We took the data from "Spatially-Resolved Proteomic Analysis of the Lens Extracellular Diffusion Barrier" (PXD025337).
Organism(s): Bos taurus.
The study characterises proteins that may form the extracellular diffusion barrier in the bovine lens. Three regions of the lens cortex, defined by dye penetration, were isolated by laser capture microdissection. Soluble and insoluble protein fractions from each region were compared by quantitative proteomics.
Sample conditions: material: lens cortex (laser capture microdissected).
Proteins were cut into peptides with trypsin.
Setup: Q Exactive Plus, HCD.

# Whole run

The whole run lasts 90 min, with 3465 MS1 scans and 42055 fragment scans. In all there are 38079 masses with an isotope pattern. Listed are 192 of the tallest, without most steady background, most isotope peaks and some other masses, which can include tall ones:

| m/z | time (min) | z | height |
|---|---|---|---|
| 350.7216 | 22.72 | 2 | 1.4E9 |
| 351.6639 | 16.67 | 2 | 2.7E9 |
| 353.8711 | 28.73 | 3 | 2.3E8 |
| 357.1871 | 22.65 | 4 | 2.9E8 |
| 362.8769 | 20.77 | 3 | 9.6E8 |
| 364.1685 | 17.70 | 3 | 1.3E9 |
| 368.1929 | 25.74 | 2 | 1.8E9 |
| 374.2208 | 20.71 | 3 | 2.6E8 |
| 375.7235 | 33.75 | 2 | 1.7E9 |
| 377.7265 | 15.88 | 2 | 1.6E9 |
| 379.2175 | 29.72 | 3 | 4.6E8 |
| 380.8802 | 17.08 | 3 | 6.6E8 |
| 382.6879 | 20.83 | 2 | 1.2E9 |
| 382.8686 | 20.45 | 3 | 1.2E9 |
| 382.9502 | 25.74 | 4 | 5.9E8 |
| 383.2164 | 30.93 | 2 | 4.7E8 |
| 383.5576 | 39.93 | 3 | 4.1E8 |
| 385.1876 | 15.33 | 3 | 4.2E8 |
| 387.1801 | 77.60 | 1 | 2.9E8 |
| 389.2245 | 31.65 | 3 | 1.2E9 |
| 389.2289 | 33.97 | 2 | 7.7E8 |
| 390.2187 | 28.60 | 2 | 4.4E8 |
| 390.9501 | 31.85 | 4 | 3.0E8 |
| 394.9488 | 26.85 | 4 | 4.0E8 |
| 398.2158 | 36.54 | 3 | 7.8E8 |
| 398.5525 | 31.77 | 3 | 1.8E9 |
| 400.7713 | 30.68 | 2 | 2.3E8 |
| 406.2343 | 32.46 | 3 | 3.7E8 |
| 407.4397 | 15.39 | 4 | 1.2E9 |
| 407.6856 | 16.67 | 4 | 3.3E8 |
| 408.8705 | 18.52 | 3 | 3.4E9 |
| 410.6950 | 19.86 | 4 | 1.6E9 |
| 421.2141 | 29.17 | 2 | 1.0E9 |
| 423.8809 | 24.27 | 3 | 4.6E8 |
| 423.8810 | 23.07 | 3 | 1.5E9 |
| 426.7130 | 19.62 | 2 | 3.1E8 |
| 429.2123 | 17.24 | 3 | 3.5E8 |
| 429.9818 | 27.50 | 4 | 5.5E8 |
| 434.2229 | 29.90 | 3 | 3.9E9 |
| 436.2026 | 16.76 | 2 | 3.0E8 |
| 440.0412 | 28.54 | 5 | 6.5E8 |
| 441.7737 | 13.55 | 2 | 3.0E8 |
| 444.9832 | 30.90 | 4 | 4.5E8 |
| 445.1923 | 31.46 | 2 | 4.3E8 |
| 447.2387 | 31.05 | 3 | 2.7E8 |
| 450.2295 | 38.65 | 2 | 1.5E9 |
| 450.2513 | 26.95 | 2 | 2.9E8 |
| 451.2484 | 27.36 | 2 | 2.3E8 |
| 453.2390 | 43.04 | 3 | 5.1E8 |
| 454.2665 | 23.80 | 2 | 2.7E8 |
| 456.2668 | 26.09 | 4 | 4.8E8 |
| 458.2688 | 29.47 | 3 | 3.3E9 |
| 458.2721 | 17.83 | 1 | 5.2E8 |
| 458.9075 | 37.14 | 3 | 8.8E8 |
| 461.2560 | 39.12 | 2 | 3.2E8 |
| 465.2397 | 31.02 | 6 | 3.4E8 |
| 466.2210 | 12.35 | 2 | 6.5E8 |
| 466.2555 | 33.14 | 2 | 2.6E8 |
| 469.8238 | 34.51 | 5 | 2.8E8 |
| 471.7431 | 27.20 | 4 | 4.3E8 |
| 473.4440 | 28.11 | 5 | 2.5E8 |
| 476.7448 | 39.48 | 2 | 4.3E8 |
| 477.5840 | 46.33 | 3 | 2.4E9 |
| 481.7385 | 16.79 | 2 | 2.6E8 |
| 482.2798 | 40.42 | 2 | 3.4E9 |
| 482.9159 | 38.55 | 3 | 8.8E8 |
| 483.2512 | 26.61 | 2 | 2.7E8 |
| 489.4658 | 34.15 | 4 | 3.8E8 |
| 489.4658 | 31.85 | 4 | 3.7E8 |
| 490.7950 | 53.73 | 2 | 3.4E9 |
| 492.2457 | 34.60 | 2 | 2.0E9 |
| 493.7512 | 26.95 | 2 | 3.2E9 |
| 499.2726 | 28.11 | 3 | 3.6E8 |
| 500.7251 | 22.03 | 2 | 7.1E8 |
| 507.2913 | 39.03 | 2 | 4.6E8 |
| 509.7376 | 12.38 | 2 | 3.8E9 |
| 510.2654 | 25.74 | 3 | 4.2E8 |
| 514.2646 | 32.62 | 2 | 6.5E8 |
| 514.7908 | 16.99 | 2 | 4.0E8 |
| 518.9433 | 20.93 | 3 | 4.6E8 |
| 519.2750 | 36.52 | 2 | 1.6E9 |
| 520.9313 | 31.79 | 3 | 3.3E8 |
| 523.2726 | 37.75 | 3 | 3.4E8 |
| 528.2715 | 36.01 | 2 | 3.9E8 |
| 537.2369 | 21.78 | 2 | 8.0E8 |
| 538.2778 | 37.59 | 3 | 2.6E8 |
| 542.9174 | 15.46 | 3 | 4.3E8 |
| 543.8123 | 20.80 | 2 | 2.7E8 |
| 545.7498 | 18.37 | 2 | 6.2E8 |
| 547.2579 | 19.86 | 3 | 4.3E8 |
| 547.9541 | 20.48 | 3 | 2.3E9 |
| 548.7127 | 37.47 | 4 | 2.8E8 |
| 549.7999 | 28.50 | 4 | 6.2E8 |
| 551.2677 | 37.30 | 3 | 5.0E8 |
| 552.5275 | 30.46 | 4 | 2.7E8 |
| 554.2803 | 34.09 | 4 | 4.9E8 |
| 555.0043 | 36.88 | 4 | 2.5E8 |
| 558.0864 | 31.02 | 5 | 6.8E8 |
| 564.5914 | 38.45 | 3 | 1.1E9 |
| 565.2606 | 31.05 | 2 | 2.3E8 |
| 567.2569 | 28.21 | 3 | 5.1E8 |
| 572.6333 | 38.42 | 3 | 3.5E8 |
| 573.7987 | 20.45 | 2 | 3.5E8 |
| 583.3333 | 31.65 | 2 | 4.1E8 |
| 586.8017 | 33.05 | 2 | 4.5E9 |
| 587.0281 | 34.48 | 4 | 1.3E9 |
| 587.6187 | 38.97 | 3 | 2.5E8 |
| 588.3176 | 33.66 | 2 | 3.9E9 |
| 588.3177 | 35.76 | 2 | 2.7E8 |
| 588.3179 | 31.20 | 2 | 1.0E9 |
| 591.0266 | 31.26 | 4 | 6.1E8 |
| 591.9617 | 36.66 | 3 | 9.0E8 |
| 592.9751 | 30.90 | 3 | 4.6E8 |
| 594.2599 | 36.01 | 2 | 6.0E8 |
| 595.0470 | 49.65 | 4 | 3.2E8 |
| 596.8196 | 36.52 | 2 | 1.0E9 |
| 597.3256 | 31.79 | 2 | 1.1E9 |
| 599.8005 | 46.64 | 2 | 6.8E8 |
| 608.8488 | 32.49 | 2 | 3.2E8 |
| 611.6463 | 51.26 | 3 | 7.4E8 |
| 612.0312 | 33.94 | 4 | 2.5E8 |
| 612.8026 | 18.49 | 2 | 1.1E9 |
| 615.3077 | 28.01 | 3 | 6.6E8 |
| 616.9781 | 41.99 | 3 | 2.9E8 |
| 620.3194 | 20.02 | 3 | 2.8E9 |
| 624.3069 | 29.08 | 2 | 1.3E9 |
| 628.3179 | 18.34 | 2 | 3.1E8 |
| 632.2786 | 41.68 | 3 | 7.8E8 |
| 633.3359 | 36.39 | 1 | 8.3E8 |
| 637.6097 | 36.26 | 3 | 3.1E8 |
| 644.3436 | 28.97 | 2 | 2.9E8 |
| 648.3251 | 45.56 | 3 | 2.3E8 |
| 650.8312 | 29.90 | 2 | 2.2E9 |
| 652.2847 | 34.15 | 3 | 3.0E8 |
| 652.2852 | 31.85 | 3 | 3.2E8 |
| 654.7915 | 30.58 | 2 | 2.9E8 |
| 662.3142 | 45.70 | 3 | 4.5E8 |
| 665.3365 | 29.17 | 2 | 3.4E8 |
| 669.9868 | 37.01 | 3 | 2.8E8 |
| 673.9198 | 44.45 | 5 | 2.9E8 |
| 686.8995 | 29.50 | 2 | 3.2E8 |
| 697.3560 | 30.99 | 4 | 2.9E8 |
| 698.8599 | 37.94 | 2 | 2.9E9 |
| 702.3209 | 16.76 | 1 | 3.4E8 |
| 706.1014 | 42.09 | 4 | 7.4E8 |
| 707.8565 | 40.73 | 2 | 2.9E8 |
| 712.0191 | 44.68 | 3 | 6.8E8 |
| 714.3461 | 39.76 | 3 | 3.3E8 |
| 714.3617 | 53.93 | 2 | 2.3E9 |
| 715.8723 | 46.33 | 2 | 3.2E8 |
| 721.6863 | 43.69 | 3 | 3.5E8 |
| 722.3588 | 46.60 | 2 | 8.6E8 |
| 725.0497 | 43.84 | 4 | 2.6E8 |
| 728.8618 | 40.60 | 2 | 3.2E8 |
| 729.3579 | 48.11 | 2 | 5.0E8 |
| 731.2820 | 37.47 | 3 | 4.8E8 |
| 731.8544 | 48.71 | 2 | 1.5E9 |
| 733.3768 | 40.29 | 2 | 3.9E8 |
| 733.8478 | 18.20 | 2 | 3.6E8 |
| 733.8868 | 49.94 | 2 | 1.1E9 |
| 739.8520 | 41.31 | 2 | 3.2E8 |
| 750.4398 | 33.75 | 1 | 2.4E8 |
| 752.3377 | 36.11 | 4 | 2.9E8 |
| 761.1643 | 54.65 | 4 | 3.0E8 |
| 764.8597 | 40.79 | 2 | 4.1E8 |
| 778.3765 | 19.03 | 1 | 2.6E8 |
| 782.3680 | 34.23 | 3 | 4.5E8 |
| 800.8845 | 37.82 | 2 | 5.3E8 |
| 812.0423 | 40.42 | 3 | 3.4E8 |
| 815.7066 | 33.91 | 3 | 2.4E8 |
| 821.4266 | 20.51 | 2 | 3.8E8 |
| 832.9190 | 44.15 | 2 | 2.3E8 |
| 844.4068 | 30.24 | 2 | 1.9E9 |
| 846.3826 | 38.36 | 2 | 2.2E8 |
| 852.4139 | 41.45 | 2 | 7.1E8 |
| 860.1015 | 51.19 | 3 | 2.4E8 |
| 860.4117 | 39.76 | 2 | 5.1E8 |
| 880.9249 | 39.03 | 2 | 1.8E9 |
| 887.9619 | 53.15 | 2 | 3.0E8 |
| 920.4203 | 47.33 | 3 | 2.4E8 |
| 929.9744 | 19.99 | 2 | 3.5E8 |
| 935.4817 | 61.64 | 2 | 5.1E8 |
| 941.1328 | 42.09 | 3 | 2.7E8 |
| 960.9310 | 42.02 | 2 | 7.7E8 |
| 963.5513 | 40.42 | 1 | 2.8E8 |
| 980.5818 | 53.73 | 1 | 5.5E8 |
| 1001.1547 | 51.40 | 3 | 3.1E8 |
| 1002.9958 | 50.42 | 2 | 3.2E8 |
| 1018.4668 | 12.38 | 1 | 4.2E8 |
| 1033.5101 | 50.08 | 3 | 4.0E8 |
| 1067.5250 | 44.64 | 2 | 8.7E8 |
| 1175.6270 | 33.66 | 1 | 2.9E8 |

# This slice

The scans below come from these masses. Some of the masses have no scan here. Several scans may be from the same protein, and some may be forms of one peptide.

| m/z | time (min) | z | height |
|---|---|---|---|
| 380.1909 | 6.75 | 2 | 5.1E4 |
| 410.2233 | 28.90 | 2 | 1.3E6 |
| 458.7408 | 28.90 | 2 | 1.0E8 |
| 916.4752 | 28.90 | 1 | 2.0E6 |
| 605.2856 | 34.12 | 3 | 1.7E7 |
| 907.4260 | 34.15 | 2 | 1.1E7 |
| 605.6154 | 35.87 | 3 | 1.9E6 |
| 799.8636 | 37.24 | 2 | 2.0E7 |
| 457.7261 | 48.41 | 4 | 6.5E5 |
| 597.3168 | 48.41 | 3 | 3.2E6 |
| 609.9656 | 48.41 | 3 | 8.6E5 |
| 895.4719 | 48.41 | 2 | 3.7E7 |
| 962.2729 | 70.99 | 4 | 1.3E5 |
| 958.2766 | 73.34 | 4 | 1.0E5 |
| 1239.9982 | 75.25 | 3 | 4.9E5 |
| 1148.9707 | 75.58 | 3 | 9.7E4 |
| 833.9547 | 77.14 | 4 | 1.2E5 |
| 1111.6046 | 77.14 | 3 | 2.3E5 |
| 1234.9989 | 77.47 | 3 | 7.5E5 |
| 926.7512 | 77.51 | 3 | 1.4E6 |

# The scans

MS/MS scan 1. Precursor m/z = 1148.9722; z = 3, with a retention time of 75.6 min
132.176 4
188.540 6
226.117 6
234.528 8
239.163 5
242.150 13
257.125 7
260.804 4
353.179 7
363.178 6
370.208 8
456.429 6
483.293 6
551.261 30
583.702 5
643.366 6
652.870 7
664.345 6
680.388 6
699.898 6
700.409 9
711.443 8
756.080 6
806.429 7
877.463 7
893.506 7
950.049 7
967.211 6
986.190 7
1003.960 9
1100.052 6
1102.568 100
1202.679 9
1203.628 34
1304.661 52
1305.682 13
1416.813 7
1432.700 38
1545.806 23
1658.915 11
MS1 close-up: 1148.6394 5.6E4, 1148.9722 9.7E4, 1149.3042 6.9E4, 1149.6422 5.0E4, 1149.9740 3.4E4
Candidates:
1. KNLLEIQTYVTILQQIIQTTPQAAAITSGMR at M+1 [good, 90%]
Peak labels: 226.12 is b2-NH3; 242.15 is internal-IQ; 257.13 is internal-QQ; 363.18 is y3; 370.21 is internal-LQQ; 483.29 is internal-ILQQ; 551.26 is y5; 643.37 is b11-H2O++; 664.35 is y6; 699.90 is b12-H2O++; 700.41 is b12-NH3++; 711.44 is b6; 806.43 is y8; 877.46 is y9; 893.51 is b15++; 950.05 is b16++; 1102.57 is y11; 1202.68 is b10; 1203.63 is y12; 1304.66 is y13; 1416.81 is b12; 1432.70 is y14; 1545.81 is y15; 1658.92 is y16

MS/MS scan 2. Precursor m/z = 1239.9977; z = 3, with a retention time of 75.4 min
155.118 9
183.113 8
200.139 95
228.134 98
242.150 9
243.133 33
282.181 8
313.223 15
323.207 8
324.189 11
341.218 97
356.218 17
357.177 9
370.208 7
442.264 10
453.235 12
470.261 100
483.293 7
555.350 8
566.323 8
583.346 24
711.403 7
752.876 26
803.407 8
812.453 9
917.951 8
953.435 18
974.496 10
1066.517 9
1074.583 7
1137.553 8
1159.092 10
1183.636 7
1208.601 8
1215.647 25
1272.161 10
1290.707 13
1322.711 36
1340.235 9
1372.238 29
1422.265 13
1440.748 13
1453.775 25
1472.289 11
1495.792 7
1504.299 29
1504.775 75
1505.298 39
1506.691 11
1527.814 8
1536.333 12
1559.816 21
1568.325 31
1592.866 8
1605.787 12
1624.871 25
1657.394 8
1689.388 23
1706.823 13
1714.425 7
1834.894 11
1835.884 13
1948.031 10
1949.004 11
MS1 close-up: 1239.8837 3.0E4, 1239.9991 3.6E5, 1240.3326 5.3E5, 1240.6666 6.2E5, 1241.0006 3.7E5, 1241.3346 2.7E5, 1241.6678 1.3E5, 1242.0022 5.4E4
Candidates:
1. NLLEIQTYVTILQQIIQTTPQAAAITSGM[+15.9949]REEK [firm, 99%]
Peak labels: 200.14 is a2; 228.13 is b2; 242.15 is internal-IQ; 243.13 is internal-LE; 313.22 is a3; 323.21 is b3-H2O; 324.19 is b3-NH3; 341.22 is b3; 356.22 is internal-LLE; 370.21 is internal-LQQ; 442.26 is a4; 453.24 is b4-NH3; 470.26 is b4; 483.29 is internal-ILQQ; 555.35 is a5; 566.32 is b5-NH3; 583.35 is b5; 711.40 is b6; 752.88 is y14++; 803.41 is y15++; 812.45 is b7; 917.95 is y17++; 953.44 is y8; 974.50 is y18++; 1066.52 is y9; 1074.58 is b9; 1137.55 is y10; 1159.09 is y21++; 1183.64 is y22-CH4SO++; 1208.60 is y11; 1215.65 is y22++; 1290.71 is y24-CH4SO++; 1322.71 is y24++; 1340.24 is y25-CH4SO++; 1372.24 is y25++; 1440.75 is y14-CH4SO; 1453.78 is y26++; 1472.29 is y27-CH4SO++; 1495.79 is y27-NH3++; 1504.30 is y27++; 1559.82 is y28-NH3++; 1568.33 is y28++; 1592.87 is y29-CH4SO++; 1605.79 is y15; 1624.87 is y29++; 1657.39 is b30++; 1689.39 is y30++; 1706.82 is y16; 1834.89 is y17; 1835.88 is y17 iso1

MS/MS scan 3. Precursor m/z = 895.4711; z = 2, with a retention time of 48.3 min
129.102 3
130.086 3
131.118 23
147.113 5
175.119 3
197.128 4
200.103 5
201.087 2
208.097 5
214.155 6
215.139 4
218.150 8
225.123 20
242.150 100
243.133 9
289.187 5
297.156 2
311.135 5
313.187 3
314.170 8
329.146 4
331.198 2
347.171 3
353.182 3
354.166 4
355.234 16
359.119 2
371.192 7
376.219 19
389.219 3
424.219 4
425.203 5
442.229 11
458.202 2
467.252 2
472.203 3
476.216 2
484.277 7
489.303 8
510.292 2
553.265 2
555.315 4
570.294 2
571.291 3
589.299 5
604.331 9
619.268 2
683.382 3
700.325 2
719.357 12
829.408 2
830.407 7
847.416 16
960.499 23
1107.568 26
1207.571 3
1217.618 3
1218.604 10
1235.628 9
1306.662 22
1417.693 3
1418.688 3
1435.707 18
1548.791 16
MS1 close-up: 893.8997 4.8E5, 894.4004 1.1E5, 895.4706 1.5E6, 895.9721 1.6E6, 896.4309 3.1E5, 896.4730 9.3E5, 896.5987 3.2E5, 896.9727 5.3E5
Candidates:
1. LQIEAQFLQDDISAAK [firm, 99%]
Peak labels: 129.10 is y1-H2O; 130.09 is y1-NH3; 147.11 is y1; 200.10 is internal-AQ; 201.09 is internal-EA; 214.16 is a2; 215.14 is internal-IE-CO; 218.15 is y2; 225.12 is b2-NH3; 242.15 is b2; 243.13 is internal-IE; 289.19 is y3; 311.14 is internal-EAQ-H2O; 314.17 is internal-IEA; 329.15 is internal-EAQ; 347.17 is internal-AQF; 353.18 is internal-QIE-H2O; 355.23 is b3; 359.12 is internal-QDD; 371.19 is internal-QIE; 376.22 is y4; 389.22 is internal-QFL; 442.23 is internal-QIEA; 467.25 is b4-NH3; 472.20 is internal-LQDD; 476.22 is internal-EAQF; 484.28 is b4; 489.30 is y5; 555.32 is b5; 604.33 is y6; 719.36 is y7; 829.41 is y8-H2O; 830.41 is y15-NH3++; 847.42 is y8; 960.50 is y9; 1107.57 is y10; 1217.62 is y11-H2O; 1218.60 is y11-NH3; 1235.63 is y11; 1306.66 is y12; 1417.69 is y13-H2O; 1418.69 is y13-NH3; 1435.71 is y13; 1548.79 is y14

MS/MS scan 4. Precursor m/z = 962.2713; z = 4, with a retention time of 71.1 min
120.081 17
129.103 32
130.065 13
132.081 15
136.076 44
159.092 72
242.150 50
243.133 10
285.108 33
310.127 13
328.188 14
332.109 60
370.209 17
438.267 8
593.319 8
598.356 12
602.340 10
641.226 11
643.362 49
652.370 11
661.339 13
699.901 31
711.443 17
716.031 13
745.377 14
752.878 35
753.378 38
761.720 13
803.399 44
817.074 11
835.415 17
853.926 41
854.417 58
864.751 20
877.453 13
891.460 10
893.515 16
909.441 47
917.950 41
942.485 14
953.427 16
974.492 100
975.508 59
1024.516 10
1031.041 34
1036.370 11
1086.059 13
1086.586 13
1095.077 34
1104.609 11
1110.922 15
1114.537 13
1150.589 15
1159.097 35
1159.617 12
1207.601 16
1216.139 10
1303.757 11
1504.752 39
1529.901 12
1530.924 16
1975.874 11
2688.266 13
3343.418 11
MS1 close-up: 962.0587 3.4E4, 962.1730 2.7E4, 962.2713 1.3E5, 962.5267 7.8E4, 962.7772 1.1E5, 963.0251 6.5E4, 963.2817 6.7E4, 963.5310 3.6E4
Compared with scan 2, this peptide measures about 128.08 Da heavier. Recurring here: scan 2's y8, y14++, y15++, y17++, y18++ and y21++. Shifted by that mass: that scan's b4 to 598.36 (b5 here), b5 to 711.44 (b6 here).
Candidates:
1. KNLLEIQTYVTILQQIIQTTPQAAAITSGM[+15.9949]REEK [good, 90%]
Peak labels: 129.10 is y1-H2O; 136.08 is imm Y; 242.15 is internal-IQ; 243.13 is internal-LE; 370.21 is internal-LQQ; 598.36 is b5; 643.36 is b11-H2O++; 652.37 is b11++; 699.90 is b12-H2O++; 711.44 is b6; 752.88 is y14++; 753.38 is y14++ iso1; 803.40 is y15++; 853.93 is y16++; 893.52 is b15++; 909.44 is y17-NH3++; 917.95 is y17++; 953.43 is y8; 974.49 is y18++; 1031.04 is y19++; 1086.06 is y20-H2O++; 1086.59 is b9-NH3; 1095.08 is y20++; 1150.59 is y21-NH3++; 1159.10 is y21++; 1504.75 is y14; 1529.90 is b13

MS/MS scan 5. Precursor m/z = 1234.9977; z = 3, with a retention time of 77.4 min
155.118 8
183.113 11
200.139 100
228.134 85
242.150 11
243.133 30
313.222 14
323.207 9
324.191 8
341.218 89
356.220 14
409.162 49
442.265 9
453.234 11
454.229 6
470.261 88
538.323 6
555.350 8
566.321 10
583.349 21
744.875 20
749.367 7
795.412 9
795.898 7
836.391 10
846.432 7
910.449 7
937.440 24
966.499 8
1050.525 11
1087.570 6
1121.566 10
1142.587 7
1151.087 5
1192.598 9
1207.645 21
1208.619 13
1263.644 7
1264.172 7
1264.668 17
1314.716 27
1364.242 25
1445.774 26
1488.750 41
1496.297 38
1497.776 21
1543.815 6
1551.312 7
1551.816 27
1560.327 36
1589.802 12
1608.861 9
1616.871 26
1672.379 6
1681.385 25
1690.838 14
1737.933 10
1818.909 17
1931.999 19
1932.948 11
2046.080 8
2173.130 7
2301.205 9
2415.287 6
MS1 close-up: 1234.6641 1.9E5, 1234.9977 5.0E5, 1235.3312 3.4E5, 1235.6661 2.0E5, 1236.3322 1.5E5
Candidates:
1. NLLEIQTYVTILQQIIQTTPQAAAITSGMREEK at M+1 [firm, 99%]
Peak labels: 200.14 is a2; 228.13 is b2; 242.15 is internal-IQ; 243.13 is internal-LE; 313.22 is a3; 323.21 is b3-H2O; 324.19 is b3-NH3; 341.22 is b3; 356.22 is internal-LLE; 442.27 is a4; 453.23 is b4-NH3; 470.26 is b4; 555.35 is a5; 566.32 is b5-NH3; 583.35 is b5; 744.88 is y14++; 749.37 is y6; 795.41 is y15++; 836.39 is y7; 937.44 is y8; 966.50 is y18++; 1050.53 is y9; 1121.57 is y10; 1142.59 is y21-NH3++; 1151.09 is y21++; 1192.60 is y11; 1207.65 is y22++; 1263.64 is y12; 1264.17 is y23++; 1264.67 is y23++ iso1; 1314.72 is y24++; 1364.24 is y25++; 1445.77 is y26++; 1488.75 is y14; 1496.30 is y27++; 1551.31 is y28-H2O++; 1551.82 is y28-NH3++; 1560.33 is y28++; 1589.80 is y15; 1616.87 is y29++; 1672.38 is y30-H2O++; 1681.39 is y30++; 1690.84 is y16; 1737.93 is y31++; 1818.91 is y17; 1932.00 is y18; 2173.13 is y20; 2301.21 is y21

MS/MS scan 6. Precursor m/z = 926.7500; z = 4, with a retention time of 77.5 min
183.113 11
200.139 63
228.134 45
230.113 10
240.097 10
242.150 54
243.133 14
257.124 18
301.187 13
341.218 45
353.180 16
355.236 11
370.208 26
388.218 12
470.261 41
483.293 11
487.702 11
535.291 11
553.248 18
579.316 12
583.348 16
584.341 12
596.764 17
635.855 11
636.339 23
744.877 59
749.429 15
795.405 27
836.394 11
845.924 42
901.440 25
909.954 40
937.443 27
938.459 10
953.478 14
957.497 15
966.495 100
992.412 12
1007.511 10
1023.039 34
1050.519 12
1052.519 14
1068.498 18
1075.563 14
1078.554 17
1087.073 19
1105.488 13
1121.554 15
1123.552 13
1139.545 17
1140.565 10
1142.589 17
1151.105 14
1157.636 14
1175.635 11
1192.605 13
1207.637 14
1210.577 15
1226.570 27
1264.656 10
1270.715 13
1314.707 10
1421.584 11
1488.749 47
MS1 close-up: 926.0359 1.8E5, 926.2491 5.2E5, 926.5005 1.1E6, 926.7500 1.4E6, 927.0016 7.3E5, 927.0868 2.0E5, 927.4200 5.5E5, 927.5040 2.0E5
Candidates:
1. NLLEIQTYVTILQQIIQTTPQAAAITSGMREEK at M+2 [firm, 98%]
Peak labels: 200.14 is a2; 228.13 is b2; 230.11 is internal-QT; 242.15 is internal-IQ; 243.13 is internal-LE; 257.12 is internal-QQ; 341.22 is b3; 355.24 is internal-ILQ; 370.21 is internal-LQQ; 470.26 is b4; 483.29 is internal-ILQQ; 583.35 is b5; 744.88 is y14++; 795.41 is y15++; 836.39 is y7; 845.92 is y16++; 901.44 is y17-NH3++; 909.95 is y17++; 937.44 is y8; 957.50 is b8-H2O; 966.50 is y18++; 1023.04 is y19++; 1050.52 is y9; 1078.55 is y20-NH3++; 1087.07 is y20++; 1121.55 is y10; 1142.59 is y21-NH3++; 1151.11 is y21++; 1157.64 is b10-H2O; 1175.64 is b10; 1192.61 is y11; 1207.64 is y22++; 1270.72 is b11-H2O; 1314.71 is y24++; 1488.75 is y14

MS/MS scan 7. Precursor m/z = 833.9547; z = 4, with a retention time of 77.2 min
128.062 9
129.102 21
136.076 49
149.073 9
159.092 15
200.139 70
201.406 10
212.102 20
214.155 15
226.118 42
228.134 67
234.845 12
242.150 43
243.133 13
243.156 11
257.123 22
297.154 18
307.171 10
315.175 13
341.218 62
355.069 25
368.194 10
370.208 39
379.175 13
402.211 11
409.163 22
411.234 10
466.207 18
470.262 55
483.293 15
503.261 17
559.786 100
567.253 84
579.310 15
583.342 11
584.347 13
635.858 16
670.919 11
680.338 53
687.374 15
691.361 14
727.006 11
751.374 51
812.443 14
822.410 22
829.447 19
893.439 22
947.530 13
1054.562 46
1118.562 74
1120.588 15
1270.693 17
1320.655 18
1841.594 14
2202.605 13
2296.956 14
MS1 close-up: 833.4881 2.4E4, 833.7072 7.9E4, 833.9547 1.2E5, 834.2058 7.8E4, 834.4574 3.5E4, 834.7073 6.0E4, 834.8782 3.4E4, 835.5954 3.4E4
Candidates:
1. NLLEIQTYVTILQQIIQTTPQAAAITSGM[+15.9949]R at M+1 [good, 90%]
Peak labels: 136.08 is imm Y; 200.14 is a2; 214.16 is internal-IQ-CO; 226.12 is internal-PQ; 228.13 is b2; 242.15 is internal-IQ; 243.13 is internal-LE; 257.12 is internal-QQ; 297.15 is internal-PQA; 315.18 is y3-CH4SO; 341.22 is b3; 368.19 is internal-PQAA; 370.21 is internal-LQQ; 379.18 is y3; 402.21 is y4-CH4SO; 466.21 is y4; 470.26 is b4; 483.29 is internal-ILQQ; 559.79 is y11++; 567.25 is y5; 583.34 is b5; 584.35 is b5 iso1; 680.34 is y6; 687.37 is y7-CH4SO; 751.37 is y7; 812.44 is b7; 822.41 is y8; 829.45 is p-NH3++++; 893.44 is y9; 1054.56 is y11-CH4SO; 1118.56 is y11; 1270.69 is b11-H2O; 1320.66 is y13

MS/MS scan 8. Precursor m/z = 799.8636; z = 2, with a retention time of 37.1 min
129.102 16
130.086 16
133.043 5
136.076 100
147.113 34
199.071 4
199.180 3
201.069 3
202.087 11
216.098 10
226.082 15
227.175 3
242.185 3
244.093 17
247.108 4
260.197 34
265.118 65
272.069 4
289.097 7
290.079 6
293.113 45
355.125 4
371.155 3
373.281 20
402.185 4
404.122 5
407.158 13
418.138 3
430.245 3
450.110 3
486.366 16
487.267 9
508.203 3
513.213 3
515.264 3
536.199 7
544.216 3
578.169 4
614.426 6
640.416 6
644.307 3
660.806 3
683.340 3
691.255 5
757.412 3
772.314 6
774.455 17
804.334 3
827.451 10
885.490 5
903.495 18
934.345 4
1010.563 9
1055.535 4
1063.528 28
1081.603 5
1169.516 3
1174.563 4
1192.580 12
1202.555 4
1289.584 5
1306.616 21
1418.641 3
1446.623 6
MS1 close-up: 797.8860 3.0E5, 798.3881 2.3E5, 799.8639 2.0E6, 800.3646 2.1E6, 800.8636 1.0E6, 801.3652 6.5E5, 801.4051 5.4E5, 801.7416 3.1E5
Candidates:
1. YENEC[+57.0215]EC[+57.0215]QLLLK [firm, 99%]
Peak labels: 129.10 is y1-H2O; 130.09 is y1-NH3; 133.04 is imm C(cam); 136.08 is imm Y; 147.11 is y1; 199.18 is internal-LL-CO; 216.10 is internal-EN-CO; 226.08 is internal-EN-H2O; 227.18 is internal-LL; 242.19 is y2-H2O; 244.09 is internal-EN; 260.20 is y2; 265.12 is a2; 272.07 is internal-EC[+57.0215]-H2O; 289.10 is internal-C[+57.0215]Q; 290.08 is internal-EC[+57.0215]; 293.11 is b2; 373.28 is y3; 404.12 is internal-NEC[+57.0215]; 407.16 is b3; 418.14 is internal-EC[+57.0215]Q; 450.11 is internal-C[+57.0215]EC[+57.0215]; 486.37 is y4; 508.20 is a4; 515.26 is internal-C[+57.0215]QLL; 536.20 is b4; 578.17 is internal-C[+57.0215]EC[+57.0215]Q; 614.43 is y5; 774.46 is y6; 885.49 is y7-H2O; 903.50 is y7; 1063.53 is y8; 1174.56 is y9-H2O; 1192.58 is y9; 1289.58 is y10-NH3; 1306.62 is y10; 1418.64 is y11-NH3

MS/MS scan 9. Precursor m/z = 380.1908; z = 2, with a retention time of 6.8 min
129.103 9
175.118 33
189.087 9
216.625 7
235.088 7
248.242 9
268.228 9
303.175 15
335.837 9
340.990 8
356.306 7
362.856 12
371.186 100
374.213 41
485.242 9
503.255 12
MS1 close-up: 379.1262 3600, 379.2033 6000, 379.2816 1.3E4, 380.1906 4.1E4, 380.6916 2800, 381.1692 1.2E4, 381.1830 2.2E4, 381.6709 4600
Candidates:
1. QGAEAQR [firm, 98%]
Peak labels: 175.12 is y1; 303.18 is y2; 371.19 is p-H2O++; 374.21 is y3; 485.24 is y4-H2O; 503.26 is y4

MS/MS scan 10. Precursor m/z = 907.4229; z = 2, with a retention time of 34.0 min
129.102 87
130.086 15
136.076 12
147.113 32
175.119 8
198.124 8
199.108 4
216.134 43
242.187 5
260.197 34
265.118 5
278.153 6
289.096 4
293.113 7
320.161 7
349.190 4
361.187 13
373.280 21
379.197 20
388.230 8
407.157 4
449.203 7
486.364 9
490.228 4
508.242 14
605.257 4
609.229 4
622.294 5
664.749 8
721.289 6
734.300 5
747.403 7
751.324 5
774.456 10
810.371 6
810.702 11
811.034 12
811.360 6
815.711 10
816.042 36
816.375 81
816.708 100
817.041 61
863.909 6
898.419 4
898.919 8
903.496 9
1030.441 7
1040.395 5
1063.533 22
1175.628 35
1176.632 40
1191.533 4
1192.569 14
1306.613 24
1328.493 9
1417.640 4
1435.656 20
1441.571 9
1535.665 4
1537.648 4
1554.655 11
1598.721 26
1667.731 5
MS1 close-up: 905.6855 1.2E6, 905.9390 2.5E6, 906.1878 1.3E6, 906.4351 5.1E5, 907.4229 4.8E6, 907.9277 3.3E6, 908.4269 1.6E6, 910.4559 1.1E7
Compared with scan 8, this peptide measures about 215.12 Da heavier. Shared peaks include that scan's y2, y3, y4, y6, y7, y8, y9 and y10. Moved by the same mass: that scan's b2 to 508.24 (b4 here), b4 to 751.32 (b6 here).
Candidates:
1. SKYENEC[+57.0215]EC[+57.0215]QLLLK [good, 90%]
Peak labels: 129.10 is y1-H2O; 130.09 is y1-NH3; 136.08 is imm Y; 147.11 is y1; 198.12 is b2-H2O; 199.11 is b2-NH3; 216.13 is b2; 242.19 is y2-H2O; 260.20 is y2; 265.12 is internal-YE-CO; 289.10 is internal-C[+57.0215]Q; 293.11 is internal-YE; 361.19 is b3-H2O; 373.28 is y3; 379.20 is b3; 407.16 is internal-YEN; 486.36 is y4; 490.23 is b4-H2O; 508.24 is b4; 605.26 is b5-NH3; 664.75 is b10++; 721.29 is b11++; 734.30 is b6-NH3; 751.32 is b6; 774.46 is y6; 863.91 is y13++; 898.42 is p-H2O++; 898.92 is p-NH3++; 903.50 is y7; 1040.40 is b8; 1063.53 is y8; 1192.57 is y9; 1306.61 is y10; 1328.49 is b10; 1417.64 is y11-H2O; 1435.66 is y11; 1441.57 is b11; 1554.66 is b12; 1598.72 is y12; 1667.73 is b13

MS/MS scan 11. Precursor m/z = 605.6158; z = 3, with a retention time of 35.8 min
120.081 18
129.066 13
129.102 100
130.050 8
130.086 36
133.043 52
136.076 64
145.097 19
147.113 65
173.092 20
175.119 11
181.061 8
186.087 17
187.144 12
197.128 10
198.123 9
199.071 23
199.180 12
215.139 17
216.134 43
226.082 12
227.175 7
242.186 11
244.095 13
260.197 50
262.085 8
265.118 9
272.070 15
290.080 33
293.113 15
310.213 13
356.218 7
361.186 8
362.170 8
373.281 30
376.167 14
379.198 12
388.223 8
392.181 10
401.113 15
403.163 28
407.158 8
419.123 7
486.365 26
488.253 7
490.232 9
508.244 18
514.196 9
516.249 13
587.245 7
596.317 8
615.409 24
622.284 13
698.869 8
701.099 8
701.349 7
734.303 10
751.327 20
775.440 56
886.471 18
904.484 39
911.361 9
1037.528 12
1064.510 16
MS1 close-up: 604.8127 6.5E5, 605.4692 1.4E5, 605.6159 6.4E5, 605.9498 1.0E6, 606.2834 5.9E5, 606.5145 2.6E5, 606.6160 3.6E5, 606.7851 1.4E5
Relative to scan 10, this peptide measures about 0.99 Da heavier. Shared peaks include that scan's b2, b3, b4, b6, y1, y2, y3 and y4. Shifted by that mass: that scan's y6 to 775.44, y7 to 904.48, y8 to 1064.51.
Candidates:
1. SKYENEC[+57.0215]EC[+57.0215]Q[+0.9840]LLLK [firm, 99%]
Peak labels: 129.10 is y1-H2O; 130.09 is y1-NH3; 133.04 is imm C(cam); 136.08 is imm Y; 147.11 is y1; 187.14 is y3++; 198.12 is b2-H2O; 199.18 is internal-LL-CO; 216.13 is b2; 226.08 is internal-EN-H2O; 227.18 is internal-LL; 242.19 is y2-H2O; 244.10 is internal-EN; 260.20 is y2; 262.09 is internal-EC[+57.0215]-CO; 265.12 is internal-YE-CO; 272.07 is internal-EC[+57.0215]-H2O; 290.08 is internal-EC[+57.0215]; 293.11 is internal-YE; 356.22 is internal-Q[+0.9840]LL; 361.19 is b3-H2O; 362.17 is b3-NH3; 373.28 is y3; 376.17 is b6++; 379.20 is b3; 388.22 is y6++; 401.11 is internal-EC[+57.0215]E-H2O; 403.16 is internal-C[+57.0215]Q[+0.9840]L; 407.16 is internal-YEN; 419.12 is internal-EC[+57.0215]E; 486.37 is y4; 490.23 is b4-H2O; 508.24 is b4; 516.25 is internal-C[+57.0215]Q[+0.9840]LL; 615.41 is y5; 622.28 is b5; 734.30 is b6-NH3; 751.33 is b6; 775.44 is y6; 886.47 is y7-H2O; 904.48 is y7; 911.36 is b7; 1064.51 is y8

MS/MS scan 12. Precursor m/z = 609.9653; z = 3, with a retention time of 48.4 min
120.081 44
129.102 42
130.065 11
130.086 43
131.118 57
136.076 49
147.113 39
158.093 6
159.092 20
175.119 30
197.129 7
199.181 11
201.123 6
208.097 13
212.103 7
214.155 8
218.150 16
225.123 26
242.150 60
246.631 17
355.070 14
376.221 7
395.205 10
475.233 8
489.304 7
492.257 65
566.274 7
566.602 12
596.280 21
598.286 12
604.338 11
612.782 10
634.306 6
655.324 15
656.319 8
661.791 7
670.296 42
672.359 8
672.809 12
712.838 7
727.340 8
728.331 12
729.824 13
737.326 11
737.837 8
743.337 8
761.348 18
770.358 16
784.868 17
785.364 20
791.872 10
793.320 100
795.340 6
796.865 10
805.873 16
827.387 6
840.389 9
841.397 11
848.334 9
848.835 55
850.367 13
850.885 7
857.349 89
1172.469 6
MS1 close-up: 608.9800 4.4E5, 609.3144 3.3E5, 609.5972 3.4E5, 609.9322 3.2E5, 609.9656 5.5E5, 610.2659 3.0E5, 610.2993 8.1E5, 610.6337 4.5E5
Compared with scan 3, the neutral mass is about 37.95 Da heavier. Shared peaks include scan 3's b2, y1, y2, y4 and y5.
Candidates:
1. LQIEAQFLQDDISAAK plus a calcium ion in place of two protons (+37.947 Da), site not determined [good, 90%]
Peak labels: 120.08 is imm F; 129.10 is y1-H2O; 130.09 is y1-NH3; 147.11 is y1; 201.12 is y2-NH3; 214.16 is a2; 218.15 is y2; 225.12 is b2-NH3; 242.15 is b2; 376.22 is y4; 489.30 is y5; 672.81 is y12++; 728.33 is y13-H2O++; 737.33 is y13++; 784.87 is y14-H2O++; 785.36 is y14-NH3++

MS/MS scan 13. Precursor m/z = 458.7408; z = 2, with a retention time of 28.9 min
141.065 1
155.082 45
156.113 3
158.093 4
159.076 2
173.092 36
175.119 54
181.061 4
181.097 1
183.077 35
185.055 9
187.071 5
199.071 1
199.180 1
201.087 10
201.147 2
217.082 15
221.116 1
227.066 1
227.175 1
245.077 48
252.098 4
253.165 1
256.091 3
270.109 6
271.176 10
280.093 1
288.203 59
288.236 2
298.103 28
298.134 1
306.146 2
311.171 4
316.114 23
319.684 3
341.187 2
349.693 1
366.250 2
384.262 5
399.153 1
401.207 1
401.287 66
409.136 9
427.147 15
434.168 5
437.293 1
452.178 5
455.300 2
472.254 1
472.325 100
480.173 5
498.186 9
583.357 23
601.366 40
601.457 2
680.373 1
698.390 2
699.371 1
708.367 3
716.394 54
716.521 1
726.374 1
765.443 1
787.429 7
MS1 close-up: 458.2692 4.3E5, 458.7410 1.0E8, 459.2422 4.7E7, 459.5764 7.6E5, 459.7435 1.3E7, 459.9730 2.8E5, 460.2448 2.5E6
Candidates:
1. EADEALLR [firm, 99%]
Peak labels: 158.09 is y1-NH3; 159.08 is internal-AD-CO; 173.09 is a2; 175.12 is y1; 183.08 is b2-H2O; 187.07 is internal-AD; 199.18 is internal-LL-CO; 201.09 is b2; 217.08 is internal-DE-CO; 227.07 is internal-DE-H2O; 227.18 is internal-LL; 245.08 is internal-DE; 271.18 is y2-NH3; 288.20 is y2; 298.10 is b3-H2O; 316.11 is b3; 349.69 is y6-H2O++; 384.26 is y3-NH3; 401.29 is y3; 427.15 is b4-H2O; 455.30 is y4-NH3; 472.33 is y4; 498.19 is b5-H2O; 583.36 is y5-H2O; 601.37 is y5; 699.37 is y6-NH3; 716.39 is y6; 787.43 is y7

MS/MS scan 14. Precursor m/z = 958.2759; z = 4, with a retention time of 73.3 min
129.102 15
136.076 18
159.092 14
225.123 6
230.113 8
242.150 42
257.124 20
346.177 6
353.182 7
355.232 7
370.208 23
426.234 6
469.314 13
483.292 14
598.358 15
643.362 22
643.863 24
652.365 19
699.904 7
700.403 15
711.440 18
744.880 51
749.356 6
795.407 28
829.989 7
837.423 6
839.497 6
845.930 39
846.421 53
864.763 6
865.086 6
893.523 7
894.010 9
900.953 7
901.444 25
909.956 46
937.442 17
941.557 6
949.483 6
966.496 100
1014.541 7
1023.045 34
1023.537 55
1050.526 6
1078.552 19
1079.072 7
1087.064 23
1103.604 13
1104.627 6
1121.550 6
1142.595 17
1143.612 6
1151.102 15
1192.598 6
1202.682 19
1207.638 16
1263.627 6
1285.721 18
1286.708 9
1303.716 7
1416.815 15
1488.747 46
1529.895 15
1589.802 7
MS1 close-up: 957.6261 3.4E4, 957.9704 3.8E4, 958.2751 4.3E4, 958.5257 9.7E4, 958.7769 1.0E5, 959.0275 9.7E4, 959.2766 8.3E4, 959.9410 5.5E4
Compared with scan 4, the neutral mass is about 15.98 Da lighter. Recurring here: scan 4's b5, b6, b11++, b13 and b15++. Shifted by that mass, divided by the ion's charge: scan 4's y8 to 937.44, y14 to 1488.75, y14++ to 744.88, y15++ to 795.41, y16++ to 845.93.
Candidates:
1. KNLLEIQTYVTILQQIIQTTPQAAAITSGMREEK [firm, 99%]
Peak labels: 129.10 is y1-H2O; 136.08 is imm Y; 230.11 is internal-QT; 242.15 is internal-IQ; 257.12 is internal-QQ; 355.23 is internal-ILQ; 370.21 is internal-LQQ; 469.31 is b4; 483.29 is internal-ILQQ; 598.36 is b5; 643.36 is b11-H2O++; 643.86 is b11-NH3++; 652.37 is b11++; 699.90 is b12-H2O++; 700.40 is b12-NH3++; 711.44 is b6; 744.88 is y14++; 749.36 is y6; 795.41 is y15++; 837.42 is y16-NH3++; 839.50 is b7; 845.93 is y16++; 893.52 is b15++; 900.95 is y17-H2O++; 901.44 is y17-NH3++; 909.96 is y17++; 937.44 is y8; 966.50 is y18++; 1014.54 is y19-NH3++; 1023.05 is y19++; 1023.54 is y19++ iso1; 1050.53 is y9; 1078.55 is y20-NH3++; 1087.06 is y20++; 1103.60 is b9; 1121.55 is y10; 1142.60 is y21-NH3++; 1151.10 is y21++; 1192.60 is y11; 1202.68 is b10; 1207.64 is y22++; 1263.63 is y12; 1285.72 is b11-H2O; 1286.71 is b11-NH3; 1303.72 is b11; 1416.82 is b12; 1488.75 is y14; 1529.90 is b13; 1589.80 is y15

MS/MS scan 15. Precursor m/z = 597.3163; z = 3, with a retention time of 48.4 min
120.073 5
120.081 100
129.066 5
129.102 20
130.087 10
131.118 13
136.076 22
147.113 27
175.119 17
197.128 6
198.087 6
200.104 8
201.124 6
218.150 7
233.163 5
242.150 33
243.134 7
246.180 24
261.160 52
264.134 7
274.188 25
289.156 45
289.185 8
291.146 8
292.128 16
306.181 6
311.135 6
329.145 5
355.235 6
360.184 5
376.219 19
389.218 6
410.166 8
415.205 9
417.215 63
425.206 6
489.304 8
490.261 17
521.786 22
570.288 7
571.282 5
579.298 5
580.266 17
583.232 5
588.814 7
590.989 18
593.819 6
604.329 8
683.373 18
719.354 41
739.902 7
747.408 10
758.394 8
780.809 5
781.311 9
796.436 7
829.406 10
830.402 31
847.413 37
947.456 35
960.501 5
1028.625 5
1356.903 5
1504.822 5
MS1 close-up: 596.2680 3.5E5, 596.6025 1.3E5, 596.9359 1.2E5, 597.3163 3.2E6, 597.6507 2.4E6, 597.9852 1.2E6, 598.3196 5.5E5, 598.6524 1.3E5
The same neutral mass as scan 3, at another charge and at about the same time. Recurring here: that scan's y2, y3, y4, y5, y6, y7, y8 and y9.
Candidates:
1. LQIEAQFLQDDISAAK [firm, 99%]
Peak labels: 120.08 is imm F; 129.10 is y1-H2O; 130.09 is y1-NH3; 147.11 is y1; 201.12 is y2-NH3; 218.15 is y2; 242.15 is b2; 289.19 is y3; 311.14 is internal-EAQ-H2O; 329.15 is internal-EAQ; 355.24 is b3; 360.18 is y7++; 376.22 is y4; 389.22 is internal-QFL; 415.21 is y8-H2O++; 489.30 is y5; 604.33 is y6; 683.37 is b6; 719.35 is y7; 829.41 is y8-H2O; 847.41 is y8; 960.50 is y9

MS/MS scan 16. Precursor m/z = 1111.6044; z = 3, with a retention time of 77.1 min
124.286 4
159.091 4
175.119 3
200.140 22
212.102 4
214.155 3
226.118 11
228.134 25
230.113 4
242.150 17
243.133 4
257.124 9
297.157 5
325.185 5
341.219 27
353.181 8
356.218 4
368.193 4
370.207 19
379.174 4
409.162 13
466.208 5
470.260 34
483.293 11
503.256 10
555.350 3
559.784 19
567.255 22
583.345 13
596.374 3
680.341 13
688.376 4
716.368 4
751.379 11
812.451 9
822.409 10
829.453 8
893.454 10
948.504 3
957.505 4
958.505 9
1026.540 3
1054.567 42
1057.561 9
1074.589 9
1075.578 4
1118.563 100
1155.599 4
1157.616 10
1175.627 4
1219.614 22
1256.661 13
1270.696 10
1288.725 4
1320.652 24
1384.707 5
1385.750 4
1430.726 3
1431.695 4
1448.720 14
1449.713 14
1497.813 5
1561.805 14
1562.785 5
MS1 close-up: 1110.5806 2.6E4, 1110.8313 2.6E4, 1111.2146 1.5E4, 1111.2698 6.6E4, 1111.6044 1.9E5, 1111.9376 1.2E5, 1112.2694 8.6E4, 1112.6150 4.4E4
Candidates:
1. NLLEIQTYVTILQQIIQTTPQAAAITSGM[+15.9949]R at M+1 [firm, 98%]
Peak labels: 175.12 is y1; 200.14 is a2; 212.10 is internal-QT-H2O; 214.16 is internal-IQ-CO; 226.12 is internal-PQ; 228.13 is b2; 230.11 is internal-QT; 242.15 is internal-IQ; 243.13 is internal-LE; 257.12 is internal-QQ; 297.16 is internal-PQA; 341.22 is b3; 356.22 is internal-LLE; 368.19 is internal-PQAA; 370.21 is internal-LQQ; 379.17 is y3; 466.21 is y4; 470.26 is b4; 483.29 is internal-ILQQ; 503.26 is y5-CH4SO; 555.35 is a5; 559.78 is y11++; 567.26 is y5; 583.35 is b5; 680.34 is y6; 751.38 is y7; 812.45 is b7; 822.41 is y8; 829.45 is y9-CH4SO; 893.45 is y9; 957.51 is b8-H2O; 958.51 is b8-H2O iso1; 1054.57 is y11-CH4SO; 1057.56 is b9-NH3; 1074.59 is b9; 1118.56 is y11; 1157.62 is b10-H2O; 1175.63 is b10; 1219.61 is y12; 1256.66 is y13-CH4SO; 1270.70 is b11-H2O; 1288.73 is b11; 1320.65 is y13; 1430.73 is y14-H2O; 1431.70 is y14-NH3; 1448.72 is y14; 1449.71 is y14 iso1; 1497.81 is y15-CH4SO; 1561.81 is y15

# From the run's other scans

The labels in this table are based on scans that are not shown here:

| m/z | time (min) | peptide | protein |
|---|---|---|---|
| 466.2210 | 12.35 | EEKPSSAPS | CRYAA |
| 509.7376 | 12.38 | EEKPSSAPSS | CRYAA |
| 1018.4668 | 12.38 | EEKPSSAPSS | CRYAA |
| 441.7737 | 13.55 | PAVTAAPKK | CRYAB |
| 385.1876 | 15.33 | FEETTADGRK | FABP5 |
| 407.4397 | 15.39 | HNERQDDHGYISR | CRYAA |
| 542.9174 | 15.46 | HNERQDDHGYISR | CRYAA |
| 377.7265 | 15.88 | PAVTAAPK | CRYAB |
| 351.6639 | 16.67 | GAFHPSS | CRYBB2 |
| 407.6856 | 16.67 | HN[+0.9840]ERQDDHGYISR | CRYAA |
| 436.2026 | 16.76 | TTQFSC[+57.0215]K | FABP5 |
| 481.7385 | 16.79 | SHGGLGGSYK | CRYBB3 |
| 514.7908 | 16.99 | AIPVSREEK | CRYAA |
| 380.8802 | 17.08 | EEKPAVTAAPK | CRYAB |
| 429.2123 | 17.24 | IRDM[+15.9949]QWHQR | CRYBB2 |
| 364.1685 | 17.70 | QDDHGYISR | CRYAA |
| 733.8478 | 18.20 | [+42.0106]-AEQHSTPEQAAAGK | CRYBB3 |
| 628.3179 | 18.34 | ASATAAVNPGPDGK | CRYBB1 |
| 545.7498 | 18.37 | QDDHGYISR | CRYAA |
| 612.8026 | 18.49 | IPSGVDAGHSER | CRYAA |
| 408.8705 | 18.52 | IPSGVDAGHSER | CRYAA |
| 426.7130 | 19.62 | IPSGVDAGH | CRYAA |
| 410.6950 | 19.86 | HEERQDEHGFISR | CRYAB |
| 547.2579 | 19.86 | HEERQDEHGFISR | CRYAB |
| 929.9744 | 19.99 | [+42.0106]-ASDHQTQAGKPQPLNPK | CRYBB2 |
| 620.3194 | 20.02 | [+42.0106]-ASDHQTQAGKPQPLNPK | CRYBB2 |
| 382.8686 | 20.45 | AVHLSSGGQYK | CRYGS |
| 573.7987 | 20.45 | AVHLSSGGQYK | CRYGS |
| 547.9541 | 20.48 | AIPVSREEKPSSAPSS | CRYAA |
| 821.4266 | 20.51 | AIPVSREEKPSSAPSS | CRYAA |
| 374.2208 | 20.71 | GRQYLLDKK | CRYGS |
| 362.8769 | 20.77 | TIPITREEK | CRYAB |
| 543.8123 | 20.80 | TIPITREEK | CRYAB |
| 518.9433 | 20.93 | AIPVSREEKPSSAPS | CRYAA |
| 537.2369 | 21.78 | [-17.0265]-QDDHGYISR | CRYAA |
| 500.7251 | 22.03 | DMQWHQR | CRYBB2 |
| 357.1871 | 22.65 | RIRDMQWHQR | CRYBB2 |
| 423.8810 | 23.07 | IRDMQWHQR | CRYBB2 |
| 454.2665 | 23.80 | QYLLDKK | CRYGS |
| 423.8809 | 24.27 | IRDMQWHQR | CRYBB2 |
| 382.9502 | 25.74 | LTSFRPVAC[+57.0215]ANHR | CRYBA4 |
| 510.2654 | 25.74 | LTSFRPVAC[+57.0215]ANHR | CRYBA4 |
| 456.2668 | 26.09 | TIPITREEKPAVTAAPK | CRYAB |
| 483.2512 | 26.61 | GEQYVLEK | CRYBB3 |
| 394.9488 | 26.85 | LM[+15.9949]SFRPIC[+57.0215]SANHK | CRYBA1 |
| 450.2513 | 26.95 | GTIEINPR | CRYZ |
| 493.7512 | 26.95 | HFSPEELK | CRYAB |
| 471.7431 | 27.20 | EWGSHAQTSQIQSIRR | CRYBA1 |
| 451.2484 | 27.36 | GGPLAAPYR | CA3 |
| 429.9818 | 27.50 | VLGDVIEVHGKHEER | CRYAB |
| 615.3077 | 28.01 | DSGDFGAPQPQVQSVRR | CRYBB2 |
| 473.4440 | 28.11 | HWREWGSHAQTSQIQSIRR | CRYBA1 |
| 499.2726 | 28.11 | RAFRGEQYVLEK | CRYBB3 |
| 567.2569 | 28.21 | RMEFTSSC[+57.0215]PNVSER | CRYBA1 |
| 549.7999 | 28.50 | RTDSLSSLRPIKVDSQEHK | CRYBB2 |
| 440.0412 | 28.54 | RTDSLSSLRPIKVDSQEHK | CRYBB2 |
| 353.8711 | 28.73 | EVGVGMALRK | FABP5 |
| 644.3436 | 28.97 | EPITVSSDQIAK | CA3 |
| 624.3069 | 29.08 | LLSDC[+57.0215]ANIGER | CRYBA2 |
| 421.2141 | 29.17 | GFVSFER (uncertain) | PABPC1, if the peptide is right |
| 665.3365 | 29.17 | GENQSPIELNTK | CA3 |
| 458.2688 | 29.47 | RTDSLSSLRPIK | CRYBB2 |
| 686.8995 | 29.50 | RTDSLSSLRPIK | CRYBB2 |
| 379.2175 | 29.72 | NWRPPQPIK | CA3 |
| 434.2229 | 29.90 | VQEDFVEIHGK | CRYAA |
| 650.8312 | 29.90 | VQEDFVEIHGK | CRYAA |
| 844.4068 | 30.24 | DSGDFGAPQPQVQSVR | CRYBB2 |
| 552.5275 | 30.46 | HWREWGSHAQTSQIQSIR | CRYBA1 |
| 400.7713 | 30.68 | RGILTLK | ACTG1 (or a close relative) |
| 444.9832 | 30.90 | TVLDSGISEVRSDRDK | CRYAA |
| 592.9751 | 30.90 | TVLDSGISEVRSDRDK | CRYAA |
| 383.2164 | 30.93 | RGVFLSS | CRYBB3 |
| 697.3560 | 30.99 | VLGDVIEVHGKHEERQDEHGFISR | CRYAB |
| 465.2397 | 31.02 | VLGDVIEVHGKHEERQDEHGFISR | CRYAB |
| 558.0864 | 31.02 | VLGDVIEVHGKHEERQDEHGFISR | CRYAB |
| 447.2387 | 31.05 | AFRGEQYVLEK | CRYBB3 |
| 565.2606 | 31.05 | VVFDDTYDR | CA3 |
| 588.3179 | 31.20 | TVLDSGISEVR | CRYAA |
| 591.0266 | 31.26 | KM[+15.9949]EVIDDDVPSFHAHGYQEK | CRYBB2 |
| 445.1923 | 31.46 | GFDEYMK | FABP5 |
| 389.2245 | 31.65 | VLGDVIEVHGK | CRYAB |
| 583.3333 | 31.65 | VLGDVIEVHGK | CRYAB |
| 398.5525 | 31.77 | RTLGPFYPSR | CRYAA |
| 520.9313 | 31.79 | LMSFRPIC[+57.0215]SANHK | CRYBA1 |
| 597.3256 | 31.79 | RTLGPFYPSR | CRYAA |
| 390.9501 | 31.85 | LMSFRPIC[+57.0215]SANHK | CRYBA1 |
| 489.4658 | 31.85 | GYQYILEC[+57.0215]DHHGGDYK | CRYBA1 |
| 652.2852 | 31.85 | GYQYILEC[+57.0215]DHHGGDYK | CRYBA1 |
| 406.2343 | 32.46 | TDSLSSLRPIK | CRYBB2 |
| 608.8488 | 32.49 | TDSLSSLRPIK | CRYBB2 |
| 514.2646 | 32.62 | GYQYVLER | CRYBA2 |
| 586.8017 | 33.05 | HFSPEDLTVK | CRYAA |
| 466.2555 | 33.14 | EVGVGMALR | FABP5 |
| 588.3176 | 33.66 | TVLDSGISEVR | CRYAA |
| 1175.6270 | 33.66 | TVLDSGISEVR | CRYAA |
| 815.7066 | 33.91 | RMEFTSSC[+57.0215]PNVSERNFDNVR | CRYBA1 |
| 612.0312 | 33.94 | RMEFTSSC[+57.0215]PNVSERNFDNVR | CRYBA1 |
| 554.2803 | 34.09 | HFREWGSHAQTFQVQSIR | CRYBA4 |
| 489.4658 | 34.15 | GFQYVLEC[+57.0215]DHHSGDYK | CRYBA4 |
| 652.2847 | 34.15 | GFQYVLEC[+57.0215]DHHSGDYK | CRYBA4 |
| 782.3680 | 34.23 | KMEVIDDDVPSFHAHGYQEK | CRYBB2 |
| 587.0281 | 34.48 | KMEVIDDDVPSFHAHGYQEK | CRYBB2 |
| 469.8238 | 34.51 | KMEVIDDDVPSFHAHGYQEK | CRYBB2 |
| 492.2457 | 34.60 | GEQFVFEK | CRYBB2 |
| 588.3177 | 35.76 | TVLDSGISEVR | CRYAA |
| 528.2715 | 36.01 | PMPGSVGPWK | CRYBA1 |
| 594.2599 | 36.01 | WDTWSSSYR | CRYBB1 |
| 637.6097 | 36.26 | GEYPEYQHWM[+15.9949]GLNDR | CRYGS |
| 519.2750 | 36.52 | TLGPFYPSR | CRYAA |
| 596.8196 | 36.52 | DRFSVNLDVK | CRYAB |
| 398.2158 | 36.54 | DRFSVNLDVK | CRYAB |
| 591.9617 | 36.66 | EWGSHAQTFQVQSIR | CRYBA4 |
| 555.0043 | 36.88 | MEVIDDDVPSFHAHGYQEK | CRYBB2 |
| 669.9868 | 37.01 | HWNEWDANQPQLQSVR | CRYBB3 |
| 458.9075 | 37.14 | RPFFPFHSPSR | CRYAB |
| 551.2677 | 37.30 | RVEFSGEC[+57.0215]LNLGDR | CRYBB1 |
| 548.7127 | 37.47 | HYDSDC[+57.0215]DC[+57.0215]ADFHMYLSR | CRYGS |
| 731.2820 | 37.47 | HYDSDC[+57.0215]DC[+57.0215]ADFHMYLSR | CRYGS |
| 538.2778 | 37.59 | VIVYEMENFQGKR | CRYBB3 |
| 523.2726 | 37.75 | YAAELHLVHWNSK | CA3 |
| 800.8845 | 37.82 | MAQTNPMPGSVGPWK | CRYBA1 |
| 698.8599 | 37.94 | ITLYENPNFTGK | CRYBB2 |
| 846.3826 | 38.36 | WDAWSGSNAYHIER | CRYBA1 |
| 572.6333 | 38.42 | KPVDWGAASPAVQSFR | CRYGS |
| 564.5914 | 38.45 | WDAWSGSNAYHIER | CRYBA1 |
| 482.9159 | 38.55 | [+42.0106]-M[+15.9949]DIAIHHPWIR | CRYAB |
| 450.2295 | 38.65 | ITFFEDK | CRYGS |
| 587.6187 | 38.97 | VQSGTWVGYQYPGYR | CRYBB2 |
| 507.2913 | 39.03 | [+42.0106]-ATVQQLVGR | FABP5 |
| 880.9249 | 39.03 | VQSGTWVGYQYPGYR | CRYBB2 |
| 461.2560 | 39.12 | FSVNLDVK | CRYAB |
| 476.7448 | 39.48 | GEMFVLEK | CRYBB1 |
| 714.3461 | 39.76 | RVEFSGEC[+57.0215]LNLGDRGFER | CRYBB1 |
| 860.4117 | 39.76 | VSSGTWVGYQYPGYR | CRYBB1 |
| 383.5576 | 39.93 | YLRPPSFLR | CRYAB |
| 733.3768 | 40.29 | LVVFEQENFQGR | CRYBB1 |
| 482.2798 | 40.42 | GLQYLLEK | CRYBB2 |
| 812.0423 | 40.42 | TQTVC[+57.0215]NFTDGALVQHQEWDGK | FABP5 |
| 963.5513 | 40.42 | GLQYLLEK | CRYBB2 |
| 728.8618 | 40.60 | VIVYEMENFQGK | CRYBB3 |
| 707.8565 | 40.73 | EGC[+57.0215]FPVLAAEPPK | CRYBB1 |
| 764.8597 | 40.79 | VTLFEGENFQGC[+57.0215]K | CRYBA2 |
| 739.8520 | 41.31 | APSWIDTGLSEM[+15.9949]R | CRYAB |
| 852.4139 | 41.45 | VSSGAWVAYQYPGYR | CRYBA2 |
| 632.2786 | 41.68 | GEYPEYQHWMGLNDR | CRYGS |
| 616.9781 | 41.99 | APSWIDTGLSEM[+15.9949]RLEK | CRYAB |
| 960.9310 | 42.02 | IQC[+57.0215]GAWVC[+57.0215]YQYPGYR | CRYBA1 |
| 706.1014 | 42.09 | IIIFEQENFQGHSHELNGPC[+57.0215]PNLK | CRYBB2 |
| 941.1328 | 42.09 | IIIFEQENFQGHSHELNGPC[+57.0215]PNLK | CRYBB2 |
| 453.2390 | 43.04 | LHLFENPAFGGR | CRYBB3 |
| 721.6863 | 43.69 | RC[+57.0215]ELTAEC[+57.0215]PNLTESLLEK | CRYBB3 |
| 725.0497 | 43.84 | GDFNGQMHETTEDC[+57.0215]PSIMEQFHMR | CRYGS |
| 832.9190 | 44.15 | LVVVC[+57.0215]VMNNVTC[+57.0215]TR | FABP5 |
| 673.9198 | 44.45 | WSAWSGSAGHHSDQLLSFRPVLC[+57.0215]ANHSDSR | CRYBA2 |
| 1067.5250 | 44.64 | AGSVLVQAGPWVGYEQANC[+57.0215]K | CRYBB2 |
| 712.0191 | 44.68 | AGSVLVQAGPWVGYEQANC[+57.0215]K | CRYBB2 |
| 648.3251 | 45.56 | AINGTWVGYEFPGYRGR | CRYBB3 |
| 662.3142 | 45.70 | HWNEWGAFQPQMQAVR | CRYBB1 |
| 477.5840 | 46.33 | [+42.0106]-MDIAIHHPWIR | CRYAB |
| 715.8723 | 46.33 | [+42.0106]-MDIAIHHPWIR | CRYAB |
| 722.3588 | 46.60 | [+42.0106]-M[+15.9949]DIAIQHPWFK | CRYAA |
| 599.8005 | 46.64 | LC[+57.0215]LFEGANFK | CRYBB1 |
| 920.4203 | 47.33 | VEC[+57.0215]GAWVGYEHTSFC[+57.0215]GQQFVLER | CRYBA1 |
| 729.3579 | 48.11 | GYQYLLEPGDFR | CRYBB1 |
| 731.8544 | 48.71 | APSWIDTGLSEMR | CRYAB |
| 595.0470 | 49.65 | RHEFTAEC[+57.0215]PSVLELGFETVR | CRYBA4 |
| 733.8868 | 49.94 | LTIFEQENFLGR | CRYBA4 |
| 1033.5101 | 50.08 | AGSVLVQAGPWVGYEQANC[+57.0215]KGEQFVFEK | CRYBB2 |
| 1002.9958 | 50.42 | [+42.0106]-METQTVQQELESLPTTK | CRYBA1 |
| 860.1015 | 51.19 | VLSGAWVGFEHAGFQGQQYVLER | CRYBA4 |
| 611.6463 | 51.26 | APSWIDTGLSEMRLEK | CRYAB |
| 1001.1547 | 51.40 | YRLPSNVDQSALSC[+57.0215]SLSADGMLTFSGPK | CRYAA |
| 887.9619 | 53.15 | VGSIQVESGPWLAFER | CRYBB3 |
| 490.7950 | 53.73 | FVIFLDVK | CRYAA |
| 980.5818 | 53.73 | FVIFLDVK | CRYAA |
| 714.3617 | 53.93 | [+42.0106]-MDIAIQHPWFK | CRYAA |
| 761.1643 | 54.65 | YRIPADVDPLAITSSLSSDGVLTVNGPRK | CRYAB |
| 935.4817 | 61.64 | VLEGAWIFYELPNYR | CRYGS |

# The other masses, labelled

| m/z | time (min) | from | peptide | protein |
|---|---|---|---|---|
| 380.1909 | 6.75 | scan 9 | QGAEAQR | BFSP1 |
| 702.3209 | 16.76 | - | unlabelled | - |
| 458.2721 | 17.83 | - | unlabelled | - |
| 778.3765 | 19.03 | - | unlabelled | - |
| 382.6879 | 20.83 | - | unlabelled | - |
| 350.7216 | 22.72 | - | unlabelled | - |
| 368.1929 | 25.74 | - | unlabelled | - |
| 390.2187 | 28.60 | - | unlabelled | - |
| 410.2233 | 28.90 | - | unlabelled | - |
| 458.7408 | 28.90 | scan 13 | EADEALLR | BFSP1 |
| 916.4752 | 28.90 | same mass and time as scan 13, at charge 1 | EADEALLR | BFSP1 |
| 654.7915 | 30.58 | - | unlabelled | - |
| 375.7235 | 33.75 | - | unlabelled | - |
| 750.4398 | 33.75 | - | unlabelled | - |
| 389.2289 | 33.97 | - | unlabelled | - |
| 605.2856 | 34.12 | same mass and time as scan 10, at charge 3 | SKYENEC[+57.0215]EC[+57.0215]QLLLK | BFSP1 |
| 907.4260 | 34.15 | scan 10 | SKYENEC[+57.0215]EC[+57.0215]QLLLK | BFSP1 |
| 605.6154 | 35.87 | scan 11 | SKYENEC[+57.0215]EC[+57.0215]Q[+0.9840]LLLK | BFSP1 |
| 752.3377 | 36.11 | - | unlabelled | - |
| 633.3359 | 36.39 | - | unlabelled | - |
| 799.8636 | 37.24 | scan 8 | YENEC[+57.0215]EC[+57.0215]QLLLK | BFSP1 |
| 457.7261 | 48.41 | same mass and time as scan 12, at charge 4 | LQIEAQFLQDDISAAK and a calcium ion in place of two protons (+37.947 Da), position not fixed by the fragments | BFSP1 |
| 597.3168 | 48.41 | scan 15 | LQIEAQFLQDDISAAK | BFSP1 |
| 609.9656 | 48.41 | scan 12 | LQIEAQFLQDDISAAK + a calcium ion in place of two protons (+37.947 Da) (site open) | BFSP1 |
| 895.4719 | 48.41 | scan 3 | LQIEAQFLQDDISAAK | BFSP1 |
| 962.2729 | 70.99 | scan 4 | KNLLEIQTYVTILQQIIQTTPQAAAITSGM[+15.9949]REEK | BFSP1 |
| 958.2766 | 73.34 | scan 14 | KNLLEIQTYVTILQQIIQTTPQAAAITSGMREEK | BFSP1 |
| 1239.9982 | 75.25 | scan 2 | NLLEIQTYVTILQQIIQTTPQAAAITSGM[+15.9949]REEK | BFSP1 |
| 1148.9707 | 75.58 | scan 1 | KNLLEIQTYVTILQQIIQTTPQAAAITSGMR at M+1 | BFSP1 |
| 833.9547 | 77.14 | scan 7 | NLLEIQTYVTILQQIIQTTPQAAAITSGM[+15.9949]R at M+1 | BFSP1 |
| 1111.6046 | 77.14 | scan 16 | NLLEIQTYVTILQQIIQTTPQAAAITSGM[+15.9949]R at M+1 | BFSP1 |
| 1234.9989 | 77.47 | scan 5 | NLLEIQTYVTILQQIIQTTPQAAAITSGMREEK at M+1 | BFSP1 |
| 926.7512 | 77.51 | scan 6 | NLLEIQTYVTILQQIIQTTPQAAAITSGMREEK at M+2 | BFSP1 |
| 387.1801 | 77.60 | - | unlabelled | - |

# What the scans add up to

- Scans 1, 2, 3, 4, 5, 6, 7, 8, 9, 10, 11, 12, 13, 14, 15 and 16: 9 peptides of Filensin (BFSP1, Q06002). These scans cover residues 111-117, 124-137, 146-153, 157-172 and 177-210 of its 757 residues.